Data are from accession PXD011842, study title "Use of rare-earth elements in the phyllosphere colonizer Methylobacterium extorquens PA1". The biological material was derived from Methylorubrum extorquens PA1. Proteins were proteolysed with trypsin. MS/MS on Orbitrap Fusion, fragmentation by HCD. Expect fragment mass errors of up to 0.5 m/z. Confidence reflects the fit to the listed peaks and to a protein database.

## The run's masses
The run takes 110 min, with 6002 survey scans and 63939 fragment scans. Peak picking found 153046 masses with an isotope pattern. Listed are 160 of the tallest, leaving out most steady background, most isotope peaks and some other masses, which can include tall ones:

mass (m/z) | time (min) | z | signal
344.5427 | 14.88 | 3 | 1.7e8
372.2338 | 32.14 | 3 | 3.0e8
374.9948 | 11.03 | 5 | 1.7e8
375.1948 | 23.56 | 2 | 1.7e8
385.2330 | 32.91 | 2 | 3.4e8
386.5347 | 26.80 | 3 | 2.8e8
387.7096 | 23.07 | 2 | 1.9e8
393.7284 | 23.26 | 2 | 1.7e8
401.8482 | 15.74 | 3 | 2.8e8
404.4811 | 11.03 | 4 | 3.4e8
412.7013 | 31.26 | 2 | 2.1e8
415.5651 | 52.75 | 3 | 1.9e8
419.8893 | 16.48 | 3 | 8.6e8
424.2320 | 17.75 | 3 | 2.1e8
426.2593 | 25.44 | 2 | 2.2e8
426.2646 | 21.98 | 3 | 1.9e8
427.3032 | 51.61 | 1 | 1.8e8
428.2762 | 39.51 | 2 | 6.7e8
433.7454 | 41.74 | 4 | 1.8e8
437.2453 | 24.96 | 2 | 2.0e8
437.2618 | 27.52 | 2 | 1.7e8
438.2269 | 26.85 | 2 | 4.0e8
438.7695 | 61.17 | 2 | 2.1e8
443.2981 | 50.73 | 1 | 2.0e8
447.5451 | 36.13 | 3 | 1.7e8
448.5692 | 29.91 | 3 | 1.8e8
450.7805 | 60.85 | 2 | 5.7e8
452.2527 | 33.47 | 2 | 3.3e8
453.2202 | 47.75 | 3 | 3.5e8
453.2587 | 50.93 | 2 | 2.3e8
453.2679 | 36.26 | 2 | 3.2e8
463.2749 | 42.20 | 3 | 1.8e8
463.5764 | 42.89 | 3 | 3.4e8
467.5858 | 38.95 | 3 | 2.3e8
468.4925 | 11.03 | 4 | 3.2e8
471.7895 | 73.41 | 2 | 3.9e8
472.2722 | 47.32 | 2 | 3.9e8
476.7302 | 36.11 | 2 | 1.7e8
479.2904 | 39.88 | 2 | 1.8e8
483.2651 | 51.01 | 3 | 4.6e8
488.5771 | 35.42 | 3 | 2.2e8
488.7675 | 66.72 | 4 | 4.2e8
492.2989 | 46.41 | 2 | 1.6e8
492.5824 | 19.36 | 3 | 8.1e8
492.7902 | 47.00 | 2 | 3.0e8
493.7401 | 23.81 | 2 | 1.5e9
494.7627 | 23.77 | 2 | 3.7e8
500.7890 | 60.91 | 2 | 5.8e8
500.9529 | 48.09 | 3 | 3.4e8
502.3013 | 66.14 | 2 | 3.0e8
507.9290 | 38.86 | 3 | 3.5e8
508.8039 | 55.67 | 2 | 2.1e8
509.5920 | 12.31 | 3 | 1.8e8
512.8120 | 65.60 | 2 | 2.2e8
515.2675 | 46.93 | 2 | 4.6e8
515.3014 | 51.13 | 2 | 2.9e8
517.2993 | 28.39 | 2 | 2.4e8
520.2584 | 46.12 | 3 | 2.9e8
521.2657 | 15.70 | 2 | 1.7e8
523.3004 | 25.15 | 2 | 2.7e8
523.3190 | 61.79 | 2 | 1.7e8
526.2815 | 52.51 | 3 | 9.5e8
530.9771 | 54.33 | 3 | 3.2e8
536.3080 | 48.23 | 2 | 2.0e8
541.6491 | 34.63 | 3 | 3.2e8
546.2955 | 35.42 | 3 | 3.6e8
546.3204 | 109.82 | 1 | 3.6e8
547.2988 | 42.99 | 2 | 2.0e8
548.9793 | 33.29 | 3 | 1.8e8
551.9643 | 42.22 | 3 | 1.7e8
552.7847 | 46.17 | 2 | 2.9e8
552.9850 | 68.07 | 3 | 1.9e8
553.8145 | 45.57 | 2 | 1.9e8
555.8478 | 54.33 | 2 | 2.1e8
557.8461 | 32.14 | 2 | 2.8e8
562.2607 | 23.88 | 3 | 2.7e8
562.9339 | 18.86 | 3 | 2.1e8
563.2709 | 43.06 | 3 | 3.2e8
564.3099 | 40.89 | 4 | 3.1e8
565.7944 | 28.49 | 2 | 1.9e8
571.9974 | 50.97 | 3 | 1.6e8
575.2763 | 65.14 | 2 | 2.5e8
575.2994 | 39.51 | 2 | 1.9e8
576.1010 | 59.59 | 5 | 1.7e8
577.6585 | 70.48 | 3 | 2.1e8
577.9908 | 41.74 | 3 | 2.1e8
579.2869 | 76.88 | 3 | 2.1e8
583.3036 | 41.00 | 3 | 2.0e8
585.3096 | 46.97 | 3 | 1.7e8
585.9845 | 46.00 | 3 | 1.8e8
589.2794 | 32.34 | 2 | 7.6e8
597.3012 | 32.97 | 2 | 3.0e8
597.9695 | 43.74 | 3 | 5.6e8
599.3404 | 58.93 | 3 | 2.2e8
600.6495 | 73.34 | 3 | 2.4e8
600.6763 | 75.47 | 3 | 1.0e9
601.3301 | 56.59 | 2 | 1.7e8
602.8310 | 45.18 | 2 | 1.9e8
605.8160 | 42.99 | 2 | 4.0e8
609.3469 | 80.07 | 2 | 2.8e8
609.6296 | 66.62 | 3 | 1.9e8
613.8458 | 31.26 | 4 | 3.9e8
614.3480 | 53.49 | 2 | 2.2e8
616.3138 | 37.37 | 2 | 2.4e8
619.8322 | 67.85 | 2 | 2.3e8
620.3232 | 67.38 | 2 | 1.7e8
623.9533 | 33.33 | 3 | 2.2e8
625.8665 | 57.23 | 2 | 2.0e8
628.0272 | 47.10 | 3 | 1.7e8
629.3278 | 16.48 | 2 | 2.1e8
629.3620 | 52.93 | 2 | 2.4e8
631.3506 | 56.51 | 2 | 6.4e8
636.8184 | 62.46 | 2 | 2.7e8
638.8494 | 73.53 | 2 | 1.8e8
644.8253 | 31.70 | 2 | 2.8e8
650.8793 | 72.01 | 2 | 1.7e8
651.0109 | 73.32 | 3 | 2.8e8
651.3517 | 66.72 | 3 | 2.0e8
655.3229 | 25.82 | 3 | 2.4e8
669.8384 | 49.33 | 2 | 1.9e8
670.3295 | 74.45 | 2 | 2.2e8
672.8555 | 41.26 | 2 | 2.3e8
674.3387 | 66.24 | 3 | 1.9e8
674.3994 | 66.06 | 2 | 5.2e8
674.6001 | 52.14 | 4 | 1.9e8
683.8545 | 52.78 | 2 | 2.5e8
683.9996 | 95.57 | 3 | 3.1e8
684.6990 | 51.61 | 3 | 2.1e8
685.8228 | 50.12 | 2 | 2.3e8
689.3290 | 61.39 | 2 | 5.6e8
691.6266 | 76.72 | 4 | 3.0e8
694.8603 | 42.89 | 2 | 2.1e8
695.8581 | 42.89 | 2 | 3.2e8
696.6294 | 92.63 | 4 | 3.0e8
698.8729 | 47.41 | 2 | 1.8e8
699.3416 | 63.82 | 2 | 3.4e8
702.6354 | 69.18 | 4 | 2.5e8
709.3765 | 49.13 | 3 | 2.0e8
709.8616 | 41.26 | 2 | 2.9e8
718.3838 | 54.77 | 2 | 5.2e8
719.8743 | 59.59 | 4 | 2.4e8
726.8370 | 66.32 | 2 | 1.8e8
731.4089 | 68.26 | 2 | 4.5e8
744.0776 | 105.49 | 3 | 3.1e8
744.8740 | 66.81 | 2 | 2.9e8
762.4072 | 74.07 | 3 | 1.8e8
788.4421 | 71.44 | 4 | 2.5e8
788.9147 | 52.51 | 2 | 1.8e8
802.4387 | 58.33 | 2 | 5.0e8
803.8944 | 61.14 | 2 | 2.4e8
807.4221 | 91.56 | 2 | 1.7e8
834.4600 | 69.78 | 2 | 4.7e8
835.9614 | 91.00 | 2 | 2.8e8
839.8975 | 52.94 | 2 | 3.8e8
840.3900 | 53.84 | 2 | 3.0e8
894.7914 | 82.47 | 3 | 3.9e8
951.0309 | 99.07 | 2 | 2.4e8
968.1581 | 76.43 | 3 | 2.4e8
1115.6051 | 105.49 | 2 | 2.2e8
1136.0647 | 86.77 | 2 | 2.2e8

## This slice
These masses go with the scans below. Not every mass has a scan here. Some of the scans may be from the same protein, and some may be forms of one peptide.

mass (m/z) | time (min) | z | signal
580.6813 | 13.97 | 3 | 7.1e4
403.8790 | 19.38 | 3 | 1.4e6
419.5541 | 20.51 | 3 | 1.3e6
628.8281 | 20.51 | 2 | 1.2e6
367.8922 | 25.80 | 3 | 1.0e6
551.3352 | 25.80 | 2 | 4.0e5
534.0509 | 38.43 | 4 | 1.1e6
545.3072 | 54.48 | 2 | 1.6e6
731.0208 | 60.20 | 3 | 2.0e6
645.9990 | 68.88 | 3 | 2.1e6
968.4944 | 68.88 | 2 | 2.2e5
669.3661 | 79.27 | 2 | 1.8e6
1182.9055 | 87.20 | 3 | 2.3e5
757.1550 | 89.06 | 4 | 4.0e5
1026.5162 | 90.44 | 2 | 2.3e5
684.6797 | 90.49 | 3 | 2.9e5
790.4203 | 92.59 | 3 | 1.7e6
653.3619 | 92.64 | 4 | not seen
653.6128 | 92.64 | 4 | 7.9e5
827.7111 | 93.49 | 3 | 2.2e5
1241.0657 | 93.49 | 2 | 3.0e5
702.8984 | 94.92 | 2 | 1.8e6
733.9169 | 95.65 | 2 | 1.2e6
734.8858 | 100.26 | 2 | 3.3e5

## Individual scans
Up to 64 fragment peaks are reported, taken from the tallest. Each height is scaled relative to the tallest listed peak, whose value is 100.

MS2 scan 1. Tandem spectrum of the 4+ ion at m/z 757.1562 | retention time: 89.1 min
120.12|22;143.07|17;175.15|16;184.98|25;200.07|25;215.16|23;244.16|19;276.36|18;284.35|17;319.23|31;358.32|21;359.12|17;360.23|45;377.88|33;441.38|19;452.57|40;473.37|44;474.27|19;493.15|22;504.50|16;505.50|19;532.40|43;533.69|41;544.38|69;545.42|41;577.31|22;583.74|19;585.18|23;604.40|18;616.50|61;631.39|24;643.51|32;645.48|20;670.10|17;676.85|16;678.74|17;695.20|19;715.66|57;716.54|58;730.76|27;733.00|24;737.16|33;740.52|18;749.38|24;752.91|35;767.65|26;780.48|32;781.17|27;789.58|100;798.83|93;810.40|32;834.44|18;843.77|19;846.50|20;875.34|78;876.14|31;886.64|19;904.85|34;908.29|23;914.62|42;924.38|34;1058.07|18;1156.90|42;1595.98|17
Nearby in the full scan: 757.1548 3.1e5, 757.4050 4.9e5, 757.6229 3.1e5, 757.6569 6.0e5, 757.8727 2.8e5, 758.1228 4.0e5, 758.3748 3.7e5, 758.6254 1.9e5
Peptide candidates:
1. ALDAIKRGDSPTLASVPDGFDALVAADLAR, probable, 90%
Source protein: Transcription-repair-coupling factor (mfd, A0A2N9AKM6, Methylorubrum extorquens)
Labelled peaks:
ion	m/z
F immonium	120.12
y1	175.15
y7++	358.32
y6	616.50
b13++	670.10
y7	715.66
b15++	749.38
precursor-H2O++++	752.91
b16-H2O++	789.58
b16++	798.83
b18++	904.85
b16	1595.98

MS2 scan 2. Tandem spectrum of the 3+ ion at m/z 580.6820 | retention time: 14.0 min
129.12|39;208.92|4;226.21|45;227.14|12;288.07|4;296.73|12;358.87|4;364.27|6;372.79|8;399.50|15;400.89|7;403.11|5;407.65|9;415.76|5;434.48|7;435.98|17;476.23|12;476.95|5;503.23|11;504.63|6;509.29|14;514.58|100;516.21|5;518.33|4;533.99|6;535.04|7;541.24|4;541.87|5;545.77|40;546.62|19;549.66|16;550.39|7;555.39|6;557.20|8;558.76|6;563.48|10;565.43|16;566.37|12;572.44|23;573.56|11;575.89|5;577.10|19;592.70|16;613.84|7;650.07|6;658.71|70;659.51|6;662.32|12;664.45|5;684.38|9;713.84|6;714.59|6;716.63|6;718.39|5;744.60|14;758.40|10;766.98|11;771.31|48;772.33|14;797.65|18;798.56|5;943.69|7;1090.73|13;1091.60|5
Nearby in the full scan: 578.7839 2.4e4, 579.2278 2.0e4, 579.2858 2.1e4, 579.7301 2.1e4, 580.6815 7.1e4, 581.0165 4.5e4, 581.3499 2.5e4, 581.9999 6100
Peptide candidates:
1. AKPQPKPPVPKPQTAR, probable, 90%
Source protein: Transcription-repair-coupling factor (mfd, A0A2N9AKM6, Methylorubrum extorquens)
Labelled peaks:
ion	m/z
y7++	399.50
y14+++	514.58
y10++	545.77
y5-NH3	555.39
y15+++	557.20
y5	572.44
y5 iso1	573.56
y12++	658.71
y14++	771.31
y7	797.65
y7 iso1	798.56
b9	943.69
y10	1090.73
y10 iso1	1091.60

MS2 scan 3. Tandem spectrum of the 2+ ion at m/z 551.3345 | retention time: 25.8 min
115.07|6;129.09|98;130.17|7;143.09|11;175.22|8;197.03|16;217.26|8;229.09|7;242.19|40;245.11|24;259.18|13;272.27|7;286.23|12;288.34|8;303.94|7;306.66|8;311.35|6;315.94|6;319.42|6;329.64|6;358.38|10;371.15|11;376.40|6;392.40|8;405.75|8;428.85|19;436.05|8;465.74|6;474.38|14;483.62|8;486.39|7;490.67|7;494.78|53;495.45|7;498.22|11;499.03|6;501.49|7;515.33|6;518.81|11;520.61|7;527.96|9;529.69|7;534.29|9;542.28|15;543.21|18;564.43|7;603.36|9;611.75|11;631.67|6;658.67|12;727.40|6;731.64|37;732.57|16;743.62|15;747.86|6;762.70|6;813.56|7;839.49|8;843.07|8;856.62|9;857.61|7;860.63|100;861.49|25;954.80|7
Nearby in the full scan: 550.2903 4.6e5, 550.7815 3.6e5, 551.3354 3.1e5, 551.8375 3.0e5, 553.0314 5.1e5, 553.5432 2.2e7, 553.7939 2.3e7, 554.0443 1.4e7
Peptide candidates:
1. LKETTQILR, secure, 99%
Source protein: Transcription-repair-coupling factor (mfd, A0A2N9AKM6, Methylorubrum extorquens)
Labelled peaks:
ion	m/z
y1	175.22
b2	242.19
y2	288.34
y5++	315.94
b3	371.15
y8++	494.78
precursor-H2O++	542.28
precursor-NH3++	543.21
y6	731.64
y6 iso1	732.57
y7	860.63
y7 iso1	861.49

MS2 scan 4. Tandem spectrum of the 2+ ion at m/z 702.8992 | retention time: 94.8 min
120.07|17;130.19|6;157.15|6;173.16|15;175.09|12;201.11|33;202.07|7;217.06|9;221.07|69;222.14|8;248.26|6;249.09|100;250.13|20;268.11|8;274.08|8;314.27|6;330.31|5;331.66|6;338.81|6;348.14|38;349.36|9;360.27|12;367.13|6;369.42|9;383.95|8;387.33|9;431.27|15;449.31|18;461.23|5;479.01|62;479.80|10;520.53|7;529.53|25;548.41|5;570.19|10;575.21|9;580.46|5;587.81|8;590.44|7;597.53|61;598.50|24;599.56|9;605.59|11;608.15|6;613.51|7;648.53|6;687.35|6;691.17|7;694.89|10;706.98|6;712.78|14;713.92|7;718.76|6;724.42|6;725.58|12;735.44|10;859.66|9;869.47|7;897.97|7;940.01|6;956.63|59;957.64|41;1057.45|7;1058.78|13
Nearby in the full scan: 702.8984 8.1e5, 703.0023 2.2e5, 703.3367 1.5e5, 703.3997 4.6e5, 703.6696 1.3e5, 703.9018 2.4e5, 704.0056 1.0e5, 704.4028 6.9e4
Peptide candidates:
1. TFVTPFDPLLVR, secure, 99%
Source protein: Transcription-repair-coupling factor (mfd, A0A2N9AKM6, Methylorubrum extorquens)
Labelled peaks:
ion	m/z
F immonium	120.07
y1-H2O	157.15
y1	175.09
a2	221.07
b2	249.09
y2	274.08
b3-H2O	330.31
b3	348.14
y3-H2O	369.42
y3	387.33
b4-H2O	431.27
b4	449.31
y8++	479.01
y9++	529.53
y5-NH3	580.46
y5	597.53
y5 iso1	598.50
y7	859.66
y8	956.63
y8 iso1	957.64

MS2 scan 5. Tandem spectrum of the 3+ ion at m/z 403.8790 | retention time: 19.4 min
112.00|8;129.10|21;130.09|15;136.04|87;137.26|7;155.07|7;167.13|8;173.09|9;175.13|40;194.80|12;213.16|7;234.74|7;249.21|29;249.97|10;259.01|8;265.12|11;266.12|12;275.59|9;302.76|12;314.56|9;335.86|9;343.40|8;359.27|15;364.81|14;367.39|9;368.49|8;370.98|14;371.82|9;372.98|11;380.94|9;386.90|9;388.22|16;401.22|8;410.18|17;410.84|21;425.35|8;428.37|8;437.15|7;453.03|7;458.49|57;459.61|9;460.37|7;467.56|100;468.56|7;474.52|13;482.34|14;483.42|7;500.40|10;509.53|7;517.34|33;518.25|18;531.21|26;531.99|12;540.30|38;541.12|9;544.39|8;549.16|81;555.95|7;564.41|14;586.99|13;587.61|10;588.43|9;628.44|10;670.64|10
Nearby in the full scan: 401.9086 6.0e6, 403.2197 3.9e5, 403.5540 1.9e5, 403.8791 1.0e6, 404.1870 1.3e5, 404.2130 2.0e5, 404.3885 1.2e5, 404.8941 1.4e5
Peptide candidates:
1. LYETVSEGRR, secure, 99%
Source protein: Transcription-repair-coupling factor (mfd, A0A2N9AKM6, Methylorubrum extorquens)
Labelled peaks:
ion	m/z
Y immonium	136.04
y1	175.13
a2	249.21
y5++	302.76
y3	388.22
y8++	467.56
y4	517.34
y9++	549.16

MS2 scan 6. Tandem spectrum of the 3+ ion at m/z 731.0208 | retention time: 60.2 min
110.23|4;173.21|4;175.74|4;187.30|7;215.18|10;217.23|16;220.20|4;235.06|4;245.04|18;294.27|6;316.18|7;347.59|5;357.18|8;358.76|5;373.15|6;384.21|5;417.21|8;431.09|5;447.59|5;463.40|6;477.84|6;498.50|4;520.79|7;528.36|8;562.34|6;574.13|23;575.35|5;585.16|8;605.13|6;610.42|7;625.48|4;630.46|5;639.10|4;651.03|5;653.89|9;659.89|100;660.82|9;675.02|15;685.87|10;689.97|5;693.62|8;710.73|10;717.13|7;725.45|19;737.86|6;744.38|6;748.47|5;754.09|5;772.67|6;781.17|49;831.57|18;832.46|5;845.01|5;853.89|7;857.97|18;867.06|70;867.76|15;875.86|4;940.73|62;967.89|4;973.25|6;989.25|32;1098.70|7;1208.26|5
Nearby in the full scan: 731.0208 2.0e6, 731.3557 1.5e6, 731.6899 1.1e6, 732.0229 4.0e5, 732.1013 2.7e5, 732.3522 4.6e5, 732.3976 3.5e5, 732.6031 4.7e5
Peptide candidates:
1. LTPFATPDSDERAVIDC[+57.0215]GAR, secure, 99%
Source protein: Transcription-repair-coupling factor (mfd, A0A2N9AKM6, Methylorubrum extorquens)
Labelled peaks:
ion	m/z
b2	215.18
b3-H2O	294.27
y4	463.40
y10++	574.13
y18-H2O+++	653.89
y18+++	659.89
y12++	675.02
y19+++	693.62
precursor-H2O+++	725.45
y14++	781.17
y15++	831.57
y16-H2O++	857.97
y16++	867.06
y17++	940.73
y18++	989.25

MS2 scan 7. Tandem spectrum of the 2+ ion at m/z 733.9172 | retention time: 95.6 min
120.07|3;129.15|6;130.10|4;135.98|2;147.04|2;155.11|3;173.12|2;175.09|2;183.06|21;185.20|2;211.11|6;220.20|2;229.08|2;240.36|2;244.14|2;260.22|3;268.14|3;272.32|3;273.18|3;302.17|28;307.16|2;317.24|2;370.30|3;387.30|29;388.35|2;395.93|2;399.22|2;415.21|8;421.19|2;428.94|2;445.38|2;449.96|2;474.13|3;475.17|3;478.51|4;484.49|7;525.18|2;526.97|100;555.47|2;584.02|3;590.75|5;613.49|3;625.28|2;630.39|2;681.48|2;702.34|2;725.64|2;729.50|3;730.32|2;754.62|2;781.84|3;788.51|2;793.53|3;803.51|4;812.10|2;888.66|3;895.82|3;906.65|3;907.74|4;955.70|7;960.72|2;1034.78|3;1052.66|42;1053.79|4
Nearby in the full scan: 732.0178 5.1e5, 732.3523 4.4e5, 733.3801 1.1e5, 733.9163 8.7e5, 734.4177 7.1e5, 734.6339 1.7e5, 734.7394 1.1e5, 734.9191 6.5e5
Peptide candidates:
1. FGPLPPEVEQLLK, secure, 99%
Source protein: Transcription-repair-coupling factor (mfd, A0A2N9AKM6, Methylorubrum extorquens)
Labelled peaks:
ion	m/z
y1-H2O	129.15
y1	147.04
y2	260.22
b3	302.17
a4	387.30
b4	415.21
y9++	526.97
y5-NH3	613.49
y5	630.39
y6	729.50
y8	955.70
y9	1052.66
y9 iso1	1053.79

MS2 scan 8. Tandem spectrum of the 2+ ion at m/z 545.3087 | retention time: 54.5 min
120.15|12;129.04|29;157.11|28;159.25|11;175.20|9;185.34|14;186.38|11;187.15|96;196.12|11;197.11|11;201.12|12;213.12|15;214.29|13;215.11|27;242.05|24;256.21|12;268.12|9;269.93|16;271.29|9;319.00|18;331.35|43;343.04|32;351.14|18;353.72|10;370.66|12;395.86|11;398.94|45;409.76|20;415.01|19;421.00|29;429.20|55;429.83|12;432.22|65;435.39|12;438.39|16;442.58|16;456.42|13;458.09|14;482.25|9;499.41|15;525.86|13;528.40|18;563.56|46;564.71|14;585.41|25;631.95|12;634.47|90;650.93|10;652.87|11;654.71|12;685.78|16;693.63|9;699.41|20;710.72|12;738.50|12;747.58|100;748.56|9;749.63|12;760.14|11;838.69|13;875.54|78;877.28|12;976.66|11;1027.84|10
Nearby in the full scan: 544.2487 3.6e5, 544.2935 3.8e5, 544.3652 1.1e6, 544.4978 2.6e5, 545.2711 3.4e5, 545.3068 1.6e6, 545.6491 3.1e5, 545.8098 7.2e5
Peptide candidates:
1. TLQLAMTGVR, secure, 99%
Source protein: Transcription-repair-coupling factor (mfd, A0A2N9AKM6, Methylorubrum extorquens)
Labelled peaks:
ion	m/z
y1-H2O	157.11
y1	175.20
a2	187.15
b2	215.11
y2-H2O	256.21
y3	331.35
b3	343.04
y4	432.22
b4-H2O or y8++	438.39
b4	456.42
y5	563.56
y5 iso1	564.71
y6	634.47
y7	747.58
y7 iso1	748.56
y8	875.54

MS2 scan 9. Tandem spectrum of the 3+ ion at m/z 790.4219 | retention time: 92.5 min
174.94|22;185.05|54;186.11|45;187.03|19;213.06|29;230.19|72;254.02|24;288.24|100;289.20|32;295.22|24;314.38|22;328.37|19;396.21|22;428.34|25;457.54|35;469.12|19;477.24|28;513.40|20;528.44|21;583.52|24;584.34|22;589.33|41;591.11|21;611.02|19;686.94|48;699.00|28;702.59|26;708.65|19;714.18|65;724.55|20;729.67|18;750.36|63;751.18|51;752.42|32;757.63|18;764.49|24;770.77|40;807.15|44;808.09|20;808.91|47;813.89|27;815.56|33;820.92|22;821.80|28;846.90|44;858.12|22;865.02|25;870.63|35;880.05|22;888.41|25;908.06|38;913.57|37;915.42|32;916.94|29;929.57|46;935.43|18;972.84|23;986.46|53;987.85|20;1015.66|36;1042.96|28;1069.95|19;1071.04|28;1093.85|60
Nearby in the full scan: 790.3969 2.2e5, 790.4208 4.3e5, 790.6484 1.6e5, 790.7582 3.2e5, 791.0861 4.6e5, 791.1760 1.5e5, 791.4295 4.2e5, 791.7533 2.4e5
Peptide candidates:
1. VLQSLDTLGAGFQLASHDLDIR, probable, 90%
Source protein: Transcription-repair-coupling factor (mfd, A0A2N9AKM6, Methylorubrum extorquens)
Labelled peaks:
ion	m/z
y1	174.94
a2	185.05
b2	213.06
y2	288.24
b4 or y7++	428.34
b11++	528.44
y14++	750.36
y15++	807.15
y17++	915.42

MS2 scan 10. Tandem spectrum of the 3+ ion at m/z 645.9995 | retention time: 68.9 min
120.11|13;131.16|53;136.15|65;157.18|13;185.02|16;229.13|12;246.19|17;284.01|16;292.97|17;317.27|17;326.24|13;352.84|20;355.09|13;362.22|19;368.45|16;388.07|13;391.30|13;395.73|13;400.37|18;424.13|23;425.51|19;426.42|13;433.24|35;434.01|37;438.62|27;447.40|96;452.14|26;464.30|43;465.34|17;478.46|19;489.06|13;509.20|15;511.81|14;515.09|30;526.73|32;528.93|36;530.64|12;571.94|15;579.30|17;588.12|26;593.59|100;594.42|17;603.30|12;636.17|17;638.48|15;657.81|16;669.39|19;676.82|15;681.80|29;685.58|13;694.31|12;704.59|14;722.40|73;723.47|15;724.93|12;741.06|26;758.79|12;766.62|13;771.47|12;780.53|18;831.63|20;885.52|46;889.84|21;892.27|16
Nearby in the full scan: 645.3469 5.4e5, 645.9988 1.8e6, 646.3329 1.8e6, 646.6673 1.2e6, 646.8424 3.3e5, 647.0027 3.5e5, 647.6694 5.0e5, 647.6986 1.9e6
Peptide candidates:
1. SAPSLKAPEGLYEEFAAR, secure, 99%
Source protein: Transcription-repair-coupling factor (mfd, A0A2N9AKM6, Methylorubrum extorquens)
Labelled peaks:
ion	m/z
F immonium	120.11
a2	131.16
Y immonium	136.15
y1-H2O	157.18
y2	246.19
b6++	292.97
y3	317.27
y4	464.30
y4 iso1	465.34
b11++	526.73
y12++	676.82
y6	722.40
y6 iso1	723.47
y13++	741.06
y7	885.52
y16++	889.84

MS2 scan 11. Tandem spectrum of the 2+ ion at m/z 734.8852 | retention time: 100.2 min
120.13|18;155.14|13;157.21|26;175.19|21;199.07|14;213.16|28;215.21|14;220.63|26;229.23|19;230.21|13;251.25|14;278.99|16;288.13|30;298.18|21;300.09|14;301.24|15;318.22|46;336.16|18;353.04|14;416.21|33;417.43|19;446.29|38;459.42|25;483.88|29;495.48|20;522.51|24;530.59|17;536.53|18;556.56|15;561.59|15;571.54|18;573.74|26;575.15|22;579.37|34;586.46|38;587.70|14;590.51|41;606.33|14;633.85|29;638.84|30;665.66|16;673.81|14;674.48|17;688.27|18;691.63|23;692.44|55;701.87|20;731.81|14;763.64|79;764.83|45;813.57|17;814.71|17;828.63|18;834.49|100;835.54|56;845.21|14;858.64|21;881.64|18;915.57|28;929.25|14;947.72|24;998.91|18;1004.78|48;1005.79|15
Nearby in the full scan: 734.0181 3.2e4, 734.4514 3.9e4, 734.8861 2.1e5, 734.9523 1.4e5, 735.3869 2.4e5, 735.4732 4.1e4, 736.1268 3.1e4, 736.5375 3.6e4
Peptide candidates:
1. ADMFGLAALYQLR, secure, 99%
Source protein: Transcription-repair-coupling factor (mfd, A0A2N9AKM6, Methylorubrum extorquens)
Labelled peaks:
ion	m/z
F immonium	120.13
y1-H2O	157.21
y1	175.19
y2	288.13
b3-H2O	300.09
b3	318.22
y3	416.21
y4	579.37
y5-H2O	674.48
y5	692.44
y6	763.64
y6 iso1	764.83
y7	834.49
y7 iso1	835.54
y8	947.72
y9	1004.78
y9 iso1	1005.79

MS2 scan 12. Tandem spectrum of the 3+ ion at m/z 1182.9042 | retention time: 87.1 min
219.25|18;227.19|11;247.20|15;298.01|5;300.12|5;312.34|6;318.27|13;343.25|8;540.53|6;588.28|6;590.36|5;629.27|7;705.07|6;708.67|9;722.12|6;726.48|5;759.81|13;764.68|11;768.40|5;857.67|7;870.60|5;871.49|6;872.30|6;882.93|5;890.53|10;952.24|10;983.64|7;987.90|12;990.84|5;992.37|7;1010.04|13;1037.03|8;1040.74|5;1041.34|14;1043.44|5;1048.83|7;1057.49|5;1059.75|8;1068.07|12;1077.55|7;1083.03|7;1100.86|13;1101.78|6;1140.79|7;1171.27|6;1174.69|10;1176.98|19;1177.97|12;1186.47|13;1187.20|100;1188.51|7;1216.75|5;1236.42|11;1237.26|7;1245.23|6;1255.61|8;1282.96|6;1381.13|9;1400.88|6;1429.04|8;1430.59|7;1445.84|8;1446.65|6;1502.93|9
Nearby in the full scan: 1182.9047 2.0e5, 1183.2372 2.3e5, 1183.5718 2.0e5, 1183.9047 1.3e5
Peptide candidates:
1. FVAPEIEAMSVPAWDC[+57.0215]QPYDRVSPN[+0.9840]GAIAAQR, favoured, 80%
Source protein: Transcription-repair-coupling factor (mfd, A0A2N9AKM6, Methylorubrum extorquens), if the peptide is right
Labelled peaks:
ion	m/z
a2	219.25
b2	247.20
b3	318.27
y20+++ or y14++	759.81
b7-H2O	768.40
b8	857.67
y18++	1010.04
b10-H2O	1057.49
b11	1174.69
precursor-H2O+++	1176.98
y21++	1187.20
y22++	1236.42
y25++	1381.13
y26++	1445.84

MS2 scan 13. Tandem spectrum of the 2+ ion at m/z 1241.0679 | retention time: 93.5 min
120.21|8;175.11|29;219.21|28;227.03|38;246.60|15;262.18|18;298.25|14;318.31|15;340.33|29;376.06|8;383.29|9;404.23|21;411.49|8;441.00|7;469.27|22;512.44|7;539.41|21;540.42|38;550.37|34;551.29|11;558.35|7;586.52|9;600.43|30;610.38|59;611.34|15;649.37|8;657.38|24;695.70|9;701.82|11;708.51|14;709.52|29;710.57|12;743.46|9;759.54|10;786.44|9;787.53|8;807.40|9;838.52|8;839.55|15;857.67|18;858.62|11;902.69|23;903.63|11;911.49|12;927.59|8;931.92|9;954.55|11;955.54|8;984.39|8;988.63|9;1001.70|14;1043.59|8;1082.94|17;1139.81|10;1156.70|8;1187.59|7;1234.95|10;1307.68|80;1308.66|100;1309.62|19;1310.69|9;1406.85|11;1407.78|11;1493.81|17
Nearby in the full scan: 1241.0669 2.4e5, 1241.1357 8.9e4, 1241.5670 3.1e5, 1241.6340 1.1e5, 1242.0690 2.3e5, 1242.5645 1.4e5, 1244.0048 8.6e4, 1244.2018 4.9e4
Peptide candidates:
1. FVAPEIEAMSVPAWDC[+57.0215]QPYDR, secure, 99%
Source protein: Transcription-repair-coupling factor (mfd, A0A2N9AKM6, Methylorubrum extorquens)
Labelled peaks:
ion	m/z
y1	175.11
a2	219.21
b3	318.31
y4	550.37
y4 iso1	551.29
b6	657.38
b7	786.44
y6	838.52
b8-H2O	839.55
b8	857.67
b8 iso1	858.62
b9	988.63
y8	1139.81
b11-H2O	1156.70
y10	1307.68
y11	1406.85
y11 iso1	1407.78
y12	1493.81

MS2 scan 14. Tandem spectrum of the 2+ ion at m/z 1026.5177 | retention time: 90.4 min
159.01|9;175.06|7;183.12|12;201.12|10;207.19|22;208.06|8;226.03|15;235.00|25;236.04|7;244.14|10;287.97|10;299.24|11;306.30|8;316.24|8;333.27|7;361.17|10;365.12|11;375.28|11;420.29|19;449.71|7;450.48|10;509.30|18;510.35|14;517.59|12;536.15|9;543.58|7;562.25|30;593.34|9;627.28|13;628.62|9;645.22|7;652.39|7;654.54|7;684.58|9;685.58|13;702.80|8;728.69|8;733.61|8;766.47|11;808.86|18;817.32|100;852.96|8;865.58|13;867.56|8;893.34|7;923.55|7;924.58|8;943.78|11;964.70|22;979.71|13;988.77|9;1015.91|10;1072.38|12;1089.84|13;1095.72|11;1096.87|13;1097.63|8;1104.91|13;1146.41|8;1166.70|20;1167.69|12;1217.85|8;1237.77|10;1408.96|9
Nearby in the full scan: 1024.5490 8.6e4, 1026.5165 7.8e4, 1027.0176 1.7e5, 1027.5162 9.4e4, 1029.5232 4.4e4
Peptide candidates:
1. SFANPQGLAAMVVEQGSFAK, secure, 99%
Source protein: Transcription-repair-coupling factor (mfd, A0A2N9AKM6, Methylorubrum extorquens)
Labelled peaks:
ion	m/z
a2	207.19
b2	235.00
b3	306.30
y3	365.12
b4	420.29
y5	509.30
b5	517.59
b6-H2O	627.28
b6	645.22
b7-H2O	684.58
b7-NH3	685.58
y7	766.47
y16++	817.32
y8	865.58
y9	964.70
y10	1095.72
y11	1166.70
y11 iso1	1167.69
y12	1237.77

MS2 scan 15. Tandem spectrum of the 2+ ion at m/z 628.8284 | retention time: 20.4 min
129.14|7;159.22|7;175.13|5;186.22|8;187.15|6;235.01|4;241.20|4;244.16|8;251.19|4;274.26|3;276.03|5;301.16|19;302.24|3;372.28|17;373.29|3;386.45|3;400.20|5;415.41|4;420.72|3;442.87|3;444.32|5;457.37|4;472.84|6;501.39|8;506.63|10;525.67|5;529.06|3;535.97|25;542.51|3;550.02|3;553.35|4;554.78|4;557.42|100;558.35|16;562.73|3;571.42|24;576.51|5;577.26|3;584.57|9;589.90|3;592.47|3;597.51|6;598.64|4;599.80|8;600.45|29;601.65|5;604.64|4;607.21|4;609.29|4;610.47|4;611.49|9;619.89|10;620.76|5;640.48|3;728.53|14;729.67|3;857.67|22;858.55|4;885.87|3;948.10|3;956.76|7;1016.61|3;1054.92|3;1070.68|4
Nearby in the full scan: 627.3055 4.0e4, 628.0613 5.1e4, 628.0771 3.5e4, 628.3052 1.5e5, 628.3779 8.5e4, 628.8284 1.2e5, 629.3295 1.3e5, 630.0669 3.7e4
Peptide candidates:
1. DANVEKVEAGPK, secure, 99%
Source protein: Transcription-repair-coupling factor (mfd, A0A2N9AKM6, Methylorubrum extorquens)
Labelled peaks:
ion	m/z
y1-H2O	129.14
a2	159.22
y2	244.16
b3 or y3	301.16
y4	372.28
y4 iso1	373.29
b4	400.20
y10++	535.97
y11++	571.42
y6	600.45
y6 iso1	601.65
precursor-H2O++	619.89
b6-NH3	640.48
y7	728.53
y7 iso1	729.67
y8	857.67
y8 iso1	858.55
y10	1070.68

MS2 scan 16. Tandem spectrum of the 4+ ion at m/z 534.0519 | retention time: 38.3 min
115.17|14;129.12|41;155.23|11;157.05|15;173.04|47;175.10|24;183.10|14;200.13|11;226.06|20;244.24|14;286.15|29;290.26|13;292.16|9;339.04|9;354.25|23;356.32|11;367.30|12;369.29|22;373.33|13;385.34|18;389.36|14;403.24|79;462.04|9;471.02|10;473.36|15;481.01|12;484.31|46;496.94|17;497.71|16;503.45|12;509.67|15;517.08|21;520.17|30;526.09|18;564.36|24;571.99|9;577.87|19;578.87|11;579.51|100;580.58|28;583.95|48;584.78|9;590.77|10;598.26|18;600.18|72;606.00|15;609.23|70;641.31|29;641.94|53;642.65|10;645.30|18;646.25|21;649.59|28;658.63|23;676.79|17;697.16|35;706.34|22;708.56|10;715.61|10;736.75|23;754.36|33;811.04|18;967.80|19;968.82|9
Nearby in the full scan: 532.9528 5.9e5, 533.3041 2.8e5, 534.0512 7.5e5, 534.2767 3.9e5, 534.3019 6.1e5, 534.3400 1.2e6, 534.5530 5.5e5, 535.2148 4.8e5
Peptide candidates:
1. EAALKNPQSGVAPYKPLPPR, secure, 99%
Source protein: Transcription-repair-coupling factor (mfd, A0A2N9AKM6, Methylorubrum extorquens)
Labelled peaks:
ion	m/z
a2	173.04
y1	175.10
b2-H2O	183.10
a3	244.24
y5++	290.26
b4-H2O	367.30
y3	369.29
b4	385.34
y8++	484.31
y9++	520.17
y5	579.51
y5 iso1	580.58
b12++ or y16+++	583.95
y11++	598.26
y12++	641.31
y18+++	645.30
b7-H2O	706.34
y14++	754.36
y15++	811.04

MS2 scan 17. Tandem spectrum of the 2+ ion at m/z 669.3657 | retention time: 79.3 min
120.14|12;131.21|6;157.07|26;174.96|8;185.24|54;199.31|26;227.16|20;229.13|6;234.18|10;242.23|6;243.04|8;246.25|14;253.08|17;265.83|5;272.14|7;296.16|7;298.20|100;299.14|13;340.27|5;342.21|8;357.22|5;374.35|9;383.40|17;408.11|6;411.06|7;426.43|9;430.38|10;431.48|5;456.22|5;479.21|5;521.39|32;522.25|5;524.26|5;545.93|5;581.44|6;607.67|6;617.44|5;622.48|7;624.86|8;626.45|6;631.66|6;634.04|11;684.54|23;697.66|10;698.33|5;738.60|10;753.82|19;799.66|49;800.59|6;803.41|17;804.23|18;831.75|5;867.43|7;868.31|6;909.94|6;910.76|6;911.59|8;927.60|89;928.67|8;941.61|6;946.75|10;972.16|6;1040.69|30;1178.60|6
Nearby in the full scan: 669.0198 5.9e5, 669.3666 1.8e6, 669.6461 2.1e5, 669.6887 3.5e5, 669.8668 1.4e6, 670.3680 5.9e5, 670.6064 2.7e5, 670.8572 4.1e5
Peptide candidates:
1. LALIQDYFQAR, secure, 99%
Source protein: Transcription-repair-coupling factor (mfd, A0A2N9AKM6, Methylorubrum extorquens)
Labelled peaks:
ion	m/z
F immonium	120.14
b2	185.24
y2	246.25
b3	298.20
y3-NH3	357.22
y3	374.35
a4	383.40
y4	521.39
y4 iso1	522.25
y5	684.54
y6 or b7-H2O	799.66
y7	927.60
y7 iso1	928.67
b8-H2O	946.75
y8	1040.69

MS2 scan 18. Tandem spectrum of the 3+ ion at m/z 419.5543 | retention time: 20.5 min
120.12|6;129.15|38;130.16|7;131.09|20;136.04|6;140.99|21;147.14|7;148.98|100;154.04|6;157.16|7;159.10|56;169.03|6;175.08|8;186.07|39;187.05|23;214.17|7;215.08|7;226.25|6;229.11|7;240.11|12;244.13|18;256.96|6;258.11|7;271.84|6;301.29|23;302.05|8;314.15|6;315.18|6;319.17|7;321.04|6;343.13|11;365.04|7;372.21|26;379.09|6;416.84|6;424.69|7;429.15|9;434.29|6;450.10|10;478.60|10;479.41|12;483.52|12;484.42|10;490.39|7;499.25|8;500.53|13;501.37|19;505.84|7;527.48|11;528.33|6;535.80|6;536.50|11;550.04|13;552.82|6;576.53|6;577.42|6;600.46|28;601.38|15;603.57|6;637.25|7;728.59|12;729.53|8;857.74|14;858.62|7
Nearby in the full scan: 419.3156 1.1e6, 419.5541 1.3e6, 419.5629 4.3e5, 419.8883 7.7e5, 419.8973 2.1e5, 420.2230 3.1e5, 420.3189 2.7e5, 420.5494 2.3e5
Same neutral mass as scan 15, at another charge and at about the same time. The peaks in common include that scan's y2, y4, y6, y7 and y8.
Peptide candidates:
1. DANVEKVEAGPK, secure, 99%
Source protein: Transcription-repair-coupling factor (mfd, A0A2N9AKM6, Methylorubrum extorquens)
Labelled peaks:
ion	m/z
y1-H2O	129.15
y1	147.14
a2	159.10
y2-H2O	226.25
y2	244.13
y3 or b3	301.29
y7++	365.04
y4	372.21
y8++	429.15
y5	501.37
y6	600.46
y6 iso1	601.38
y7	728.59
y8	857.74
y8 iso1	858.62

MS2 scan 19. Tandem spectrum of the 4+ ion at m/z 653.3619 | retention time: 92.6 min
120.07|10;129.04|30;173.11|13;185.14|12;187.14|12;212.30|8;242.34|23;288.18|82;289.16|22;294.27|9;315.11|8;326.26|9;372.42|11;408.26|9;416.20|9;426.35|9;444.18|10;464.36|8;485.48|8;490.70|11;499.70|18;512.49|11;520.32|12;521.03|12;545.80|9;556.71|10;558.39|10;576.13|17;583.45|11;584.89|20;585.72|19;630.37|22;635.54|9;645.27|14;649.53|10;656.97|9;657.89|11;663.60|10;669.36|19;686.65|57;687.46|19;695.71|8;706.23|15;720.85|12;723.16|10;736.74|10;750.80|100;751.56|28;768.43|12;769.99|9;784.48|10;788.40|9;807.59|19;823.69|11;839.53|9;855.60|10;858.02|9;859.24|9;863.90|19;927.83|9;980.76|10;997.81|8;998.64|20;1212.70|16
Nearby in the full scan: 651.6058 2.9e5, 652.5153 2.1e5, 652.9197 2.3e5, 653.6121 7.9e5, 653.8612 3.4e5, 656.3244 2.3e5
Peptide candidates:
1. LKVLQSLDTLGAGFQLASHDLDIR, secure, 98%
Source protein: Transcription-repair-coupling factor (mfd, A0A2N9AKM6, Methylorubrum extorquens)
Labelled peaks:
ion	m/z
F immonium	120.07
b2	242.34
y2	288.18
y9++	520.32
y11++	657.89
b6	669.36
y12++	686.65
y14++	750.80
y6	768.43
y7	855.60
b9	998.64

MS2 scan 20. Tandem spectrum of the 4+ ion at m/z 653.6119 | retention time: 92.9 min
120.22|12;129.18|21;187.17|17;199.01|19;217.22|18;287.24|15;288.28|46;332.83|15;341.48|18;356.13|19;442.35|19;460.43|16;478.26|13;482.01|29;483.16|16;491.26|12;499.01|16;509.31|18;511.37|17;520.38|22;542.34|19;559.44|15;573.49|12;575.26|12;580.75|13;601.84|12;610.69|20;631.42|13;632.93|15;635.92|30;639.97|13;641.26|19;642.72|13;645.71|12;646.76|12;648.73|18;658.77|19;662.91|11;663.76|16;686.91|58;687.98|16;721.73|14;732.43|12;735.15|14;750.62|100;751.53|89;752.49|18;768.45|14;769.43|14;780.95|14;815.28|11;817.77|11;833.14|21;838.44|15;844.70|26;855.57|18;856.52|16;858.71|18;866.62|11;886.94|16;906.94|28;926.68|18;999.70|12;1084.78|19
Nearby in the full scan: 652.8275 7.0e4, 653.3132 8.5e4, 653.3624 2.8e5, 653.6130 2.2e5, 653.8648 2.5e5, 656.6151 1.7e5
Peptide candidates:
1. LKVLQSLDTLGAGFQLASHDLDIR via the M+1 peak, probable, 85%
Source protein: Transcription-repair-coupling factor (mfd, A0A2N9AKM6, Methylorubrum extorquens)
Labelled peaks:
ion	m/z
F immonium	120.22
y2	288.28
b3	341.48
y13+++	482.01
y17+++	610.69
y5	631.42
y14++	750.62
y6	768.45
y7	855.57
y8	926.68

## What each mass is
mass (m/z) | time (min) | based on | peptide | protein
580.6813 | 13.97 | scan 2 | AKPQPKPPVPKPQTAR | mfd
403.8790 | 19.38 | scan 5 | LYETVSEGRR | mfd
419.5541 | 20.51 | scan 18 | DANVEKVEAGPK | mfd
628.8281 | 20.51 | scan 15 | DANVEKVEAGPK | mfd
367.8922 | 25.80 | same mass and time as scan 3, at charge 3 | LKETTQILR | mfd
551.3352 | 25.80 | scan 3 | LKETTQILR | mfd
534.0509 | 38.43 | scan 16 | EAALKNPQSGVAPYKPLPPR | mfd
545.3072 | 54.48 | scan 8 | TLQLAMTGVR | mfd
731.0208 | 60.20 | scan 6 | LTPFATPDSDERAVIDC[+57.0215]GAR | mfd
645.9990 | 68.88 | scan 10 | SAPSLKAPEGLYEEFAAR | mfd
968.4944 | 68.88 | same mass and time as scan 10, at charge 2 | SAPSLKAPEGLYEEFAAR | mfd
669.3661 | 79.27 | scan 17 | LALIQDYFQAR | mfd
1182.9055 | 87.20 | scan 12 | FVAPEIEAMSVPAWDC[+57.0215]QPYDRVSPN[+0.9840]GAIAAQR (uncertain) | mfd, if the peptide is right
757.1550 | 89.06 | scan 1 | ALDAIKRGDSPTLASVPDGFDALVAADLAR | mfd
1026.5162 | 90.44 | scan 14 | SFANPQGLAAMVVEQGSFAK | mfd
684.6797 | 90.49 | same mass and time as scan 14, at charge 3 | SFANPQGLAAMVVEQGSFAK | mfd
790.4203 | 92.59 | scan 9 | VLQSLDTLGAGFQLASHDLDIR | mfd
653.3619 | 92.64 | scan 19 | LKVLQSLDTLGAGFQLASHDLDIR | mfd
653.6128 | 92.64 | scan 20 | LKVLQSLDTLGAGFQLASHDLDIR via the M+1 peak | mfd
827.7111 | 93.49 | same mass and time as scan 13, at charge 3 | FVAPEIEAMSVPAWDC[+57.0215]QPYDR | mfd
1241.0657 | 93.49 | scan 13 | FVAPEIEAMSVPAWDC[+57.0215]QPYDR | mfd
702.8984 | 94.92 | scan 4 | TFVTPFDPLLVR | mfd
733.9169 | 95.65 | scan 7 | FGPLPPEVEQLLK | mfd
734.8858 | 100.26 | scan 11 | ADMFGLAALYQLR | mfd

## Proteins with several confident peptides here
- Scans 1, 2, 3, 4, 5, 6, 7, 8, 9, 10, 11, 13, 14, 15, 16, 17, 18, 19 and 20: 17 peptides of Transcription-repair-coupling factor (mfd, A0A2N9AKM6, Methylorubrum extorquens). These scans cover residues 2-17, 29-58, 89-109, 278-287, 328-358, 379-398, 624-641, 807-816, 833-844, 933-945, 975-998, 1093-1105, 1115-1126, 1136-1155 and 1175-1183 of its 1196 residues. Scan 12 may belong here too.